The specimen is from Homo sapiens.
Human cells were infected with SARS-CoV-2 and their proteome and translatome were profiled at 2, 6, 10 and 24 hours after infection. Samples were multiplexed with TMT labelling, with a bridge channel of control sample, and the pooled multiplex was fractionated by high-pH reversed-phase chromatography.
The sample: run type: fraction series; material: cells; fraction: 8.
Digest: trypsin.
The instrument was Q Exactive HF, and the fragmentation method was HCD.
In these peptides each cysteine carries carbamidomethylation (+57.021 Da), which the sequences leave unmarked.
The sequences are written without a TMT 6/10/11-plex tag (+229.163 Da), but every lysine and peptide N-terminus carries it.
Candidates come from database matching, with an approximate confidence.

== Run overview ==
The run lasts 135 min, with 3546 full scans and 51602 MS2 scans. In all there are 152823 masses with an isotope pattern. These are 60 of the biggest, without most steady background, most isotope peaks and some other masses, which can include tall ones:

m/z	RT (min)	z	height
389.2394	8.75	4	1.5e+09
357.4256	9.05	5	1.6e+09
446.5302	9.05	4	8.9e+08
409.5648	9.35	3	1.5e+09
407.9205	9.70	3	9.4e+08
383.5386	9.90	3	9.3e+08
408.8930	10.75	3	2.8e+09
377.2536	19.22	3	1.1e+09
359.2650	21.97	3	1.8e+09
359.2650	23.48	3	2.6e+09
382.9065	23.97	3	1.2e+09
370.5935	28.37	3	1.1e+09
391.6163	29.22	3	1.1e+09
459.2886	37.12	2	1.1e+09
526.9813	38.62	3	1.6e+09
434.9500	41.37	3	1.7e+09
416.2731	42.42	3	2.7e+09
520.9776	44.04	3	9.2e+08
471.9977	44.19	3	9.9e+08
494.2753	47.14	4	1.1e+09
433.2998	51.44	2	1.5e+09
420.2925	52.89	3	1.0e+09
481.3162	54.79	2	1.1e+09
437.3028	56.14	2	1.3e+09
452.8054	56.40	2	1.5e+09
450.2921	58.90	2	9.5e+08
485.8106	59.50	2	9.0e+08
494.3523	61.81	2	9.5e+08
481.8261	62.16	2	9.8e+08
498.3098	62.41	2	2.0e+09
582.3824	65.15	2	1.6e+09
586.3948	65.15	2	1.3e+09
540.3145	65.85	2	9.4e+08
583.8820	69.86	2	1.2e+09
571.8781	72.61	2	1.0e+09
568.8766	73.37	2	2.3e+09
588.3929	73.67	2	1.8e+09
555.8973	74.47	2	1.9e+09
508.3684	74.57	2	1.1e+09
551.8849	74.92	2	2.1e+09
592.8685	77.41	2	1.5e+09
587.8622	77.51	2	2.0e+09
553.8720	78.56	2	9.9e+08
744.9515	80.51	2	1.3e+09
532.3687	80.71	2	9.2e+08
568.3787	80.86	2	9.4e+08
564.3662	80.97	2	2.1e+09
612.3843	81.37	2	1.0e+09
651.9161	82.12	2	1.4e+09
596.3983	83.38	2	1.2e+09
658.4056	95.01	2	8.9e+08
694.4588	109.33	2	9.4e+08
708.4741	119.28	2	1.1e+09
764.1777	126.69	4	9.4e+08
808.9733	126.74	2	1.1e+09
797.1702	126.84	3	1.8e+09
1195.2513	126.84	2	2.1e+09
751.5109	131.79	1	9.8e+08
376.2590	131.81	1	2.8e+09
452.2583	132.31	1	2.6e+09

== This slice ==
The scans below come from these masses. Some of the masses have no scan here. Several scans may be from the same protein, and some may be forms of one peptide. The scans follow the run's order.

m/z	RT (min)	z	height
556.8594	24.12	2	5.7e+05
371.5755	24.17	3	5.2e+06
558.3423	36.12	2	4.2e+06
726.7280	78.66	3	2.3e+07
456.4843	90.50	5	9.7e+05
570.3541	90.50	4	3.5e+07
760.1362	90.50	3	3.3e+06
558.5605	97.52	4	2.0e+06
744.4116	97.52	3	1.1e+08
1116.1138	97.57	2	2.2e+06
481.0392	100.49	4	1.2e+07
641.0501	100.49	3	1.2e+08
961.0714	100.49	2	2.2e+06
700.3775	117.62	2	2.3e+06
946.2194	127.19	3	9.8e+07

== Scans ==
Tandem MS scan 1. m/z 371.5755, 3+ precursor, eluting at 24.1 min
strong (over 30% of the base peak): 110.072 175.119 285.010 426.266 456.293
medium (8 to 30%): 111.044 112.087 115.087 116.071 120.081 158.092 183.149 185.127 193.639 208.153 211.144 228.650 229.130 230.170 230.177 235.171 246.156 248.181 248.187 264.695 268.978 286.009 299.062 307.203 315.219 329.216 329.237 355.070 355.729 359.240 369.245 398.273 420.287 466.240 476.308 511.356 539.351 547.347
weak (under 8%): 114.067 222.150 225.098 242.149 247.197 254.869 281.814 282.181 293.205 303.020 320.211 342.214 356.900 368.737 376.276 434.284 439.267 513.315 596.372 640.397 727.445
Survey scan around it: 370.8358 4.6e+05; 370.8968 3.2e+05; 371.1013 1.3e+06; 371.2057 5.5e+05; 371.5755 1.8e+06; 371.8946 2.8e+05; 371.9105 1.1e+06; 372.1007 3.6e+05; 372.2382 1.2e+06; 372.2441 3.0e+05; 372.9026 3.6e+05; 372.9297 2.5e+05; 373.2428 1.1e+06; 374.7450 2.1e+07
Fragment matches:
y1: 175.119
y2: 246.156
y3: 359.240
y4: 456.293
y4 2+: 228.650
y7: 727.445
b1 2+: 193.639
b2 2+: 222.150
b4 2+: 329.216
b6 2+: 434.284
y1-NH3: 158.092
y2-NH3: 229.130
y3-NH3: 342.214
y4-NH3: 439.267
b2-NH3: 426.266
b3-NH3: 539.351
b4-NH3: 640.397
b4-H2O 2+: 320.211
b5-H2O 2+: 368.737
int(PLA): 282.181
R-NH3 immonium: 112.087
intact tag: 230.170
Putative IDs: {"RGLTPLAR": "99%"}
Source protein: Acetyl-CoA acetyltransferase, cytosolic (ACAT2, Q9BWD1)

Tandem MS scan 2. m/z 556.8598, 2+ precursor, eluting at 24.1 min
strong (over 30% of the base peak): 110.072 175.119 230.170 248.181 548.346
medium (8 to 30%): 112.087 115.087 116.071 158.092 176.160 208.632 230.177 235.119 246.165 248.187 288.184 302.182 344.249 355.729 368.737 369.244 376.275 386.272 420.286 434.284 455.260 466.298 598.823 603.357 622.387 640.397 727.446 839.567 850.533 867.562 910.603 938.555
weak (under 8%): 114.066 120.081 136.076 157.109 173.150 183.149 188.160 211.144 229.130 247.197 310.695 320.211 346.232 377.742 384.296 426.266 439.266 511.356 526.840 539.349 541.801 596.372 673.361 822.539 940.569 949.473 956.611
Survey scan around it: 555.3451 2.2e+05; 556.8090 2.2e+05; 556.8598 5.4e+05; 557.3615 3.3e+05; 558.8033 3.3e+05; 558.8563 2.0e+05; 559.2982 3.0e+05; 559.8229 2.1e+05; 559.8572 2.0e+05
The same neutral mass as scan 1, at another charge and at about the same time. Shared peaks include that scan's b6 2+, y1 and y7.
Fragment matches:
y1: 175.119
y7: 727.446
b1: 386.272
b5 2+: 377.742
b6: 867.562
b6 2+: 434.284
y1-H2O: 157.109
y1-NH3: 158.092
y2-NH3: 229.130
y4-NH3: 439.266
b2-NH3: 426.266
b3-NH3: 539.349
b4-NH3: 640.397
b4-H2O 2+: 320.211
b5-H2O 2+: 368.737
b6-NH3: 850.533
a6: 839.567
precursor-NH3 2+: 548.346
R-NH3 immonium: 112.087
intact tag: 230.170
Putative IDs: {"RGLTPLAR": "90%"}
Source protein: Acetyl-CoA acetyltransferase, cytosolic (ACAT2, Q9BWD1)

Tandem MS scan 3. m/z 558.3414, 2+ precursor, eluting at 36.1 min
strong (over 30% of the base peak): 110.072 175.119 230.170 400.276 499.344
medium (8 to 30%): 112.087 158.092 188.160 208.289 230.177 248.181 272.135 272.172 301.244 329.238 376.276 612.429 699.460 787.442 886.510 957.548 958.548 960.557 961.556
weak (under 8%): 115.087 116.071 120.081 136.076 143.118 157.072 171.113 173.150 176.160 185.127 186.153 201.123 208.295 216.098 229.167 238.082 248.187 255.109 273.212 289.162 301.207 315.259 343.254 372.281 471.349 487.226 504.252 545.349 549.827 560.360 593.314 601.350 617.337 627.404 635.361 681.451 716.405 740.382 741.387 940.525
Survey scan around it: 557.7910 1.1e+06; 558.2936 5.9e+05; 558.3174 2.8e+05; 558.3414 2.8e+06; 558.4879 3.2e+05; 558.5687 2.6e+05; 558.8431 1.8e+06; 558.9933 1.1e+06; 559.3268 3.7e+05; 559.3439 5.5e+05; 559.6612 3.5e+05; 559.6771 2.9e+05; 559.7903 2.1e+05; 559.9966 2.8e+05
Fragment matches:
y1: 175.119
y2: 289.162
y4: 504.252
y5: 617.337
y6: 716.405
y7: 787.442
b1: 329.238
b2: 400.276
b3: 499.344
b4: 612.429
b5: 699.460
y1-NH3: 158.092
y2-NH3: 272.135
y4-NH3: 487.226
b5-H2O: 681.451
a1: 301.244
a2: 372.281
a3: 471.349
precursor-NH3 2+: 549.827
R-NH3 immonium: 112.087
intact tag: 230.170
Putative IDs: {"VAVLSQNR": "99%"}
Source protein: Acetyl-CoA acetyltransferase, cytosolic (ACAT2, Q9BWD1)

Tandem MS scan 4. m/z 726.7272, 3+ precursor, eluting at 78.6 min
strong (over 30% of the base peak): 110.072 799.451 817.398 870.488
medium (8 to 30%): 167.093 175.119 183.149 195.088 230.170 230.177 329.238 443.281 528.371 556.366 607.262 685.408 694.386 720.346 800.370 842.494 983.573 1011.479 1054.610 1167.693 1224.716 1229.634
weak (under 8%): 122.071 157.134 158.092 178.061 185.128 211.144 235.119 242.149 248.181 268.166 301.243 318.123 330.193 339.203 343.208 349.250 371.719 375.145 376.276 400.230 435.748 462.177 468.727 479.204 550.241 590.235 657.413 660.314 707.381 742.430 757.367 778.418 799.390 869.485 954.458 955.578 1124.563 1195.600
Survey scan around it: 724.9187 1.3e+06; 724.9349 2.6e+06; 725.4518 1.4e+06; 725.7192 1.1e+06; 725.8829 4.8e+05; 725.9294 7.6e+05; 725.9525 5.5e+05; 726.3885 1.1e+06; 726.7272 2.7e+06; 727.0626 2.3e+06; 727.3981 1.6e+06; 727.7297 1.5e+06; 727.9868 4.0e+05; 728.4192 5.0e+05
Fragment matches:
y1: 175.119
y4: 479.204
y5: 550.241
y6: 607.262
y7: 720.346
y8: 817.398
y9: 954.458
y10: 1011.479
y11: 1124.563
y12: 1195.600
b1: 329.238
b2: 443.281
b3: 556.366
b4: 685.408
b5: 742.430
b6: 799.451
b7: 870.488
b8: 983.573
b9: 1054.610
b10: 1167.693
b11: 1224.716
y1-NH3: 158.092
y2-NH3: 318.123
y3-NH3: 375.145
y4-NH3: 462.177
y6-NH3: 590.235
y8-H2O: 799.390
y8-NH3: 800.370
y9-H2O 2+: 468.727
a1: 301.243
a3: 528.371
a4: 657.413
a7: 842.494
a8: 955.578
int(AI-CO): 157.134
int(GH-CO): 167.093
int(PL-CO): 183.149
int(AI): 185.128
int(GH): 195.088
int(PL): 211.144
int(HP): 235.119
int(GAI): 242.149
int(PLG): 268.166
int(PLGA): 339.203
H immonium: 110.072
intact tag: 230.170
Putative IDs: {"VNIEGGAIALGHPLGASGCR": "99%"}
Source protein: Acetyl-CoA acetyltransferase, cytosolic (ACAT2, Q9BWD1)

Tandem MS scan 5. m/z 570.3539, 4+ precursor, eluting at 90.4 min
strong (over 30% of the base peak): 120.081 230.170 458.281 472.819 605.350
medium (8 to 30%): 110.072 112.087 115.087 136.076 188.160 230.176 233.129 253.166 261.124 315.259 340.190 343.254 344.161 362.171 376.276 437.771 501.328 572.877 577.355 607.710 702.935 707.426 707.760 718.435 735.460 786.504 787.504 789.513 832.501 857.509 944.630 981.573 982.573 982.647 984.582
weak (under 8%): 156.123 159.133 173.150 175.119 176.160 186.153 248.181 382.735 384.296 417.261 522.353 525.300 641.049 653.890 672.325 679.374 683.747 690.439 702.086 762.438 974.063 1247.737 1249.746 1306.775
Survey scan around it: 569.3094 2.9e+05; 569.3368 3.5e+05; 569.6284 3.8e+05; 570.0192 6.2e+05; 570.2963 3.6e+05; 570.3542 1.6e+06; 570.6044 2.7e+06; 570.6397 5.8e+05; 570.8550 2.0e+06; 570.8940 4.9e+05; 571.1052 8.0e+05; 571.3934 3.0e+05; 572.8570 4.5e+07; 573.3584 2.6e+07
Fragment matches:
y1: 376.276
y4: 944.630
y4 2+: 472.819
y5 2+: 522.353
y6 2+: 572.877
y8 2+: 702.935
y11 3+: 607.710
b1: 343.254
b2: 458.281
b3: 605.350
b4: 718.435
b5 2+: 437.771
b5-NH3: 857.509
a1: 315.259
a3: 577.355
a4: 690.439
int(PY-CO): 233.129
int(PY): 261.124
int(PYT-H2O): 344.161
int(PYT): 362.171
int(FLR): 417.261
R-NH3 immonium: 112.087
F immonium: 120.081
Y immonium: 136.076
intact tag: 230.170
Putative IDs: {"LDFLRPYTVPNKK": "99%"}
Source protein: Proteasome subunit beta type-7 (PSMB7, Q99436)

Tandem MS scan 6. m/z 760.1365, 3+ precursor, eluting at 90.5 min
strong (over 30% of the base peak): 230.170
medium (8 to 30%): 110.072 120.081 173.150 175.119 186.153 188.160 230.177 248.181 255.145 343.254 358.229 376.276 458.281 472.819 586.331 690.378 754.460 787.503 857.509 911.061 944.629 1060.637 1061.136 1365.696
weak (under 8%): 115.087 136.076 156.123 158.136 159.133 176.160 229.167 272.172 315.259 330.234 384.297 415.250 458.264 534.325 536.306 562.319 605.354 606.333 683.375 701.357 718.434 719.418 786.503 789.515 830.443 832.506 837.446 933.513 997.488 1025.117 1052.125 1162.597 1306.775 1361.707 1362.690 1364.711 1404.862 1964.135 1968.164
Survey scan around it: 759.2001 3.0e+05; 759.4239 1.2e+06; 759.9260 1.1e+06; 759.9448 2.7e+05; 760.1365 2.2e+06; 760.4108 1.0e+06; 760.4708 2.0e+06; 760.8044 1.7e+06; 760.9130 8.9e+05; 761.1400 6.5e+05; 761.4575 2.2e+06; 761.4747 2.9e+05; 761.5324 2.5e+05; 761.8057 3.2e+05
The same neutral mass as scan 5, at another charge and at about the same time. The peaks in common include scan 5's b1, b2, b3, b4, y1, y4 and y4 2+.
Fragment matches:
y1: 376.276
y4: 944.629
y4 2+: 472.819
y8: 1404.862
y11 2+: 911.061
b1: 343.254
b2: 458.281
b3: 605.354
b4: 718.434
b5-NH3: 857.509
a1: 315.259
precursor-NH3 3+: 754.460
F immonium: 120.081
Y immonium: 136.076
intact tag: 230.170
Putative IDs: {"LDFLRPYTVPNKK": "99%"}
Source protein: Proteasome subunit beta type-7 (PSMB7, Q99436)

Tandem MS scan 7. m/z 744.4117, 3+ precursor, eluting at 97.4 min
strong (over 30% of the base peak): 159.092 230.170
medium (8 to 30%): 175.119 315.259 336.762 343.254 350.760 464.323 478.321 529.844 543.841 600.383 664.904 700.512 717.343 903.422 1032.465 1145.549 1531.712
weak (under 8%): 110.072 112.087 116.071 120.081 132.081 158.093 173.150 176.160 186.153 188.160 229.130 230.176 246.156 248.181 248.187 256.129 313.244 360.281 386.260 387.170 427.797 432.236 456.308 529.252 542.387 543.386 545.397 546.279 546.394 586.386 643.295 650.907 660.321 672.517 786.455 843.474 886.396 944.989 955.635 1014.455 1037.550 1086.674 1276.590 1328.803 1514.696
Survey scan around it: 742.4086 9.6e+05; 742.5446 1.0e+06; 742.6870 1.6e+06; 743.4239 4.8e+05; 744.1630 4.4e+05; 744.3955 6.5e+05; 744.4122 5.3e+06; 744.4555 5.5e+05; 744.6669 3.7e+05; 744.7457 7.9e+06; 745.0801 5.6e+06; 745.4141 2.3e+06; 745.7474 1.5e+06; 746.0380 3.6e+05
Fragment matches:
y1: 175.119
y2: 246.156
y3: 432.236
y4: 546.279
y5: 660.321
y6: 717.343
y7: 903.422
y8: 1032.465
y9: 1145.549
y10: 1276.590
y13: 1531.712
y14 2+: 944.989
b1: 343.254
b2: 700.512
b2 2+: 350.760
b4 2+: 427.797
b5: 955.635
b5 2+: 478.321
b6: 1086.674
b6 2+: 543.841
b7 2+: 600.383
b8: 1328.803
b8 2+: 664.904
b10 2+: 786.455
b11 2+: 843.474
y1-NH3: 158.093
y2-NH3: 229.130
y4-NH3: 529.252
y5-NH3: 643.295
y7-NH3: 886.396
y8-H2O: 1014.455
y13-NH3: 1514.696
a1: 315.259
a2: 672.517
int(PGT): 256.129
int(PGTM): 387.170
R-NH3 immonium: 112.087
W immonium: 159.092
intact tag: 230.170
Putative IDs: {"LKPGTMIEWGNNWAR": "99%"}
Source protein: Protein NipSnap homolog 1 (NIPSNAP1, Q9BPW8)

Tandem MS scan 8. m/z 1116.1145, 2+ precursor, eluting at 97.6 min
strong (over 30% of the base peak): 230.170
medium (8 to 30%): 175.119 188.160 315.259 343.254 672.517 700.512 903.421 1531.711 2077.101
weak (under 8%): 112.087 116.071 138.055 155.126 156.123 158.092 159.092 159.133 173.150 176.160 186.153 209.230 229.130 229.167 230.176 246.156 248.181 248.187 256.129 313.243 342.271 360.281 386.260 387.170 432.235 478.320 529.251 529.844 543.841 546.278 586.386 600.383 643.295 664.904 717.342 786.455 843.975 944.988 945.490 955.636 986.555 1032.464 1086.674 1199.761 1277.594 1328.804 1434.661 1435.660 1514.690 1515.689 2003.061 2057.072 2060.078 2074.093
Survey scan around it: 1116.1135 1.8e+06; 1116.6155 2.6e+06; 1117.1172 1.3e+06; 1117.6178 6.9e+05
Same neutral mass as scan 7, at another charge and at about the same time. The peaks in common include scan 7's y2, y3, y4, y6, y7, y8, y13 and y14 2+.
Fragment matches:
y1: 175.119
y2: 246.156
y3: 432.235
y4: 546.278
y6: 717.342
y7: 903.421
y8: 1032.464
y12: 1434.661
y13: 1531.711
y14 2+: 944.988
b1: 343.254
b2: 700.512
b5: 955.636
b6: 1086.674
b7: 1199.761
b7 2+: 600.383
b8: 1328.804
b8 2+: 664.904
b10 2+: 786.455
y1-NH3: 158.092
y2-NH3: 229.130
y4-NH3: 529.251
y5-NH3: 643.295
y13-NH3: 1514.690
a1: 315.259
a2: 672.517
int(PGT): 256.129
int(PGTM): 387.170
R-NH3 immonium: 112.087
W immonium: 159.092
intact tag: 230.170
y14 2+ isotope: 945.490
y12 isotope: 1435.660
y13-NH3 isotope: 1515.689
Putative IDs: {"LKPGTMIEWGNNWAR": "99%"}
Source protein: Protein NipSnap homolog 1 (NIPSNAP1, Q9BPW8)

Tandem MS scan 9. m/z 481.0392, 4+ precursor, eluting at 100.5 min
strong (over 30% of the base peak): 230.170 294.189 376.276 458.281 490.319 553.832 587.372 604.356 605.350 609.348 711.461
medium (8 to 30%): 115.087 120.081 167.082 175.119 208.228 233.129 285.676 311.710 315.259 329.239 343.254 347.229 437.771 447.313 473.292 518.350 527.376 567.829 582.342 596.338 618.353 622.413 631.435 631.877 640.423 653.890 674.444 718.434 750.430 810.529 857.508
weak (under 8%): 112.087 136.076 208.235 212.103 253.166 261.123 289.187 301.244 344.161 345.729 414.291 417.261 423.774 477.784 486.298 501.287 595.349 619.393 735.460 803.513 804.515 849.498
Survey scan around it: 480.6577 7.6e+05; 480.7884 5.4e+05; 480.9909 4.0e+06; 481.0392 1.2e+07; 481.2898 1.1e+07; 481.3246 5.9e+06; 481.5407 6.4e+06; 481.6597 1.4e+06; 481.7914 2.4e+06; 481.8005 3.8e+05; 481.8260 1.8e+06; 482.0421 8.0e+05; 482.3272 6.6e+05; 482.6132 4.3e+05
Relative to scan 5, this peptide measures about 357.26 Da lighter. The peaks in common include scan 5's b1, b2, b3, b4, b5 2+ and y1. Moved by the same mass, divided by the ion's charge: scan 5's y4 to 587.372 (y3 here), y4 2+ to 294.189 (y3 2+ here).
Fragment matches:
y1: 376.276
y2: 490.319
y3: 587.372
y3 2+: 294.189
b1: 343.254
b2: 458.281
b3: 605.350
b4: 718.434
b5 2+: 437.771
b6 2+: 486.298
b7 2+: 567.829
b8 2+: 618.353
y2-NH3: 473.292
y3-NH3 2+: 285.676
b5-NH3: 857.508
b6-NH3 2+: 477.784
b8-H2O 2+: 609.348
a1: 315.259
int(PN): 212.103
int(PY-CO): 233.129
int(PY): 261.123
int(FLR): 417.261
R-NH3 immonium: 112.087
F immonium: 120.081
Y immonium: 136.076
intact tag: 230.170
Putative IDs: {"LDFLRPYTVPNK": "99%"}
Source protein: Proteasome subunit beta type-7 (PSMB7, Q99436)
Probably mixed in: VPITAVIAAK, charge 3, m/z 480.99; its peaks: y2 447.313, y3 518.350, y4 631.435, b4 640.423, b5 711.461, b6 810.529

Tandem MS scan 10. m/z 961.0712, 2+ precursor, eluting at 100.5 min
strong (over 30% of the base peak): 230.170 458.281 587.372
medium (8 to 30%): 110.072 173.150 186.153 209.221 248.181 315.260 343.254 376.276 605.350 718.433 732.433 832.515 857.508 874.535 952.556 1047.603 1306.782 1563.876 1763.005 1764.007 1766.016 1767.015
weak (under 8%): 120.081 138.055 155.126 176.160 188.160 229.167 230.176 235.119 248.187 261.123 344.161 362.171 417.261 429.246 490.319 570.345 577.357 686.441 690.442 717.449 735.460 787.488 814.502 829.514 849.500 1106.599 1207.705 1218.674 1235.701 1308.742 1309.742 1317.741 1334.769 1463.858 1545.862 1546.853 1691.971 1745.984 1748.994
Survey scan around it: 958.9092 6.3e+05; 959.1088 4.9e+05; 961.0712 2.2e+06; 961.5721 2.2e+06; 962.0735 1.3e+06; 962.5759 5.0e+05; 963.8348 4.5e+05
Same neutral mass as scan 9, in a different charge state and at about the same time. The peaks in common include scan 9's b1, b2, b3, b4, y1, y2 and y3.
Fragment matches:
y1: 376.276
y2: 490.319
y3: 587.372
y4: 686.441
y5: 787.488
y7: 1047.603
y10: 1463.858
y10 2+: 732.433
b1: 343.254
b2: 458.281
b3: 605.350
b4: 718.433
b5: 874.535
b8: 1235.701
b9: 1334.769
b11: 1545.862
y3-NH3: 570.345
b5-NH3: 857.508
b8-NH3: 1218.674
b9-NH3: 1317.741
a1: 315.260
a3: 577.357
a4: 690.442
a8: 1207.705
precursor-NH3 2+: 952.556
int(PY): 261.123
int(PYT-H2O): 344.161
int(PYT): 362.171
int(FLR): 417.261
F immonium: 120.081
intact tag: 230.170
b11 isotope: 1546.853
Putative IDs: {"LDFLRPYTVPNK": "99%"}
Source protein: Proteasome subunit beta type-7 (PSMB7, Q99436)

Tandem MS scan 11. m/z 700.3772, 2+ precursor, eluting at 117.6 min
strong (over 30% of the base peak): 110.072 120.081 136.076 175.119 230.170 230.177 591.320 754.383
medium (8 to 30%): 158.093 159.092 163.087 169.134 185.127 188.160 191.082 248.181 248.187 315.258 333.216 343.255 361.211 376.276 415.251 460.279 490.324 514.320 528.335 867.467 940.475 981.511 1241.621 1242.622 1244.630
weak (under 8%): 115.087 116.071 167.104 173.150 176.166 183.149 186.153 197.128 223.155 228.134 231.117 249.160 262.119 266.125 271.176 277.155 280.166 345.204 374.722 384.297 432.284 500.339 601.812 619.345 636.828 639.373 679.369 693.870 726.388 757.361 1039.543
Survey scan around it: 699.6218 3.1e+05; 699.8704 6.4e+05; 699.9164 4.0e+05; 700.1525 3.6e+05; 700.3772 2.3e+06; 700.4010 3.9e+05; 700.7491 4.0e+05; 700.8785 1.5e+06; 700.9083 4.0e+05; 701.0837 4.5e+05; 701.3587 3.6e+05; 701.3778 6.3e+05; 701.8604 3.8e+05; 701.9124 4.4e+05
Fragment matches:
y1: 175.119
y7: 940.475
y8: 1039.543
b1: 361.211
b2: 460.279
b3: 591.320
b4: 754.383
b5: 867.467
b6: 981.511
y1-NH3: 158.093
y2-NH3: 271.176
a1: 333.216
a2: 432.284
a4: 726.388
Y immonium: 136.076
intact tag: 230.170
Putative IDs: {"MVMYLNMLR": "99%"}
Source protein: Sorting nexin-27 (SNX27, Q96L92)

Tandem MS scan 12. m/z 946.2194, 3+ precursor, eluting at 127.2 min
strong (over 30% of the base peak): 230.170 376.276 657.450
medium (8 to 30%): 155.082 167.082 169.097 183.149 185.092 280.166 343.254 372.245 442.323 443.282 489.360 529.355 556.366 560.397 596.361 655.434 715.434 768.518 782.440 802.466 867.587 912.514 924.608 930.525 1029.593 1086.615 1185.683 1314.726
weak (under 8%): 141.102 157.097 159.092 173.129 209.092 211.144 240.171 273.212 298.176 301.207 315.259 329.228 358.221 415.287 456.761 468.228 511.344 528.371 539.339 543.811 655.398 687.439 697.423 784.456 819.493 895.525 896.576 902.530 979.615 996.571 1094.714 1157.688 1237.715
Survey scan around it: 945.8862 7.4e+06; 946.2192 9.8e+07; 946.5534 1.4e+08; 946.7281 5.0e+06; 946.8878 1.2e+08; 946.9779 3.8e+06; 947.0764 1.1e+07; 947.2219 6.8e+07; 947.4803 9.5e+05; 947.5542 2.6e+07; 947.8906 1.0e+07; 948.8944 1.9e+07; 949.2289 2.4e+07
Fragment matches:
y1: 376.276
y2: 489.360
y3: 560.397
y4: 657.450
y4 2+: 329.228
y6: 867.587
y7: 924.608
y9: 1094.714
b1: 343.254
b2: 442.323
b3: 529.355
b4: 715.434
b5: 802.466
b6: 930.525
b7: 1029.593
b8: 1086.615
b9: 1185.683
b10: 1314.726
y16-H2O 2+: 895.525
b3-H2O: 511.344
b4-H2O: 697.423
b5-H2O: 784.456
b6-H2O: 912.514
a1: 315.259
a4: 687.439
a6: 902.530
a9: 1157.688
int(PA-CO): 141.102
int(GP): 155.082
int(VG): 157.097
int(PS-H2O): 167.082
int(PA): 169.097
int(PI-CO): 183.149
int(PS): 185.092
int(PI): 211.144
int(PSI-H2O): 280.166
int(PSI): 298.176
W immonium: 159.092
intact tag: 230.170
Putative IDs: {"IVSWSQVGVEPSIMGIGPIPAIK": "99%"}
Source protein: Acetyl-CoA acetyltransferase, cytosolic (ACAT2, Q9BWD1)

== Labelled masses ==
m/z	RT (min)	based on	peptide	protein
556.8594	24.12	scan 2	RGLTPLAR	ACAT2
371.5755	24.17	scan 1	RGLTPLAR	ACAT2
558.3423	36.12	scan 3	VAVLSQNR	ACAT2
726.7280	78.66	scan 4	VNIEGGAIALGHPLGASGCR	ACAT2
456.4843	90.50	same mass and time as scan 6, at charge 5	LDFLRPYTVPNKK	PSMB7
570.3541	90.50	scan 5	LDFLRPYTVPNKK	PSMB7
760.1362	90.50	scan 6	LDFLRPYTVPNKK	PSMB7
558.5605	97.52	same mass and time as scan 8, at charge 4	LKPGTMIEWGNNWAR	NIPSNAP1
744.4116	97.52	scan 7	LKPGTMIEWGNNWAR	NIPSNAP1
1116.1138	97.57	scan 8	LKPGTMIEWGNNWAR	NIPSNAP1
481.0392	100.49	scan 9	LDFLRPYTVPNK	PSMB7
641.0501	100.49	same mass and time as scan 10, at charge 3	LDFLRPYTVPNK	PSMB7
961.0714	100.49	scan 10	LDFLRPYTVPNK	PSMB7
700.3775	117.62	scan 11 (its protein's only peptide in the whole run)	MVMYLNMLR	SNX27 (rests on one peptide)
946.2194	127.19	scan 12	IVSWSQVGVEPSIMGIGPIPAIK	ACAT2

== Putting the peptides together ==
- Scans 1, 2, 3, 4 and 12: 4 peptides of Acetyl-CoA acetyltransferase, cytosolic (ACAT2, Q9BWD1). These scans cover residues 181-188, 272-302 and 342-361 of its 397 residues.
- Scans 5, 6, 9 and 10: 2 peptides of Proteasome subunit beta type-7 (PSMB7, Q99436). These scans cover residues 226-238 of its 277 residues.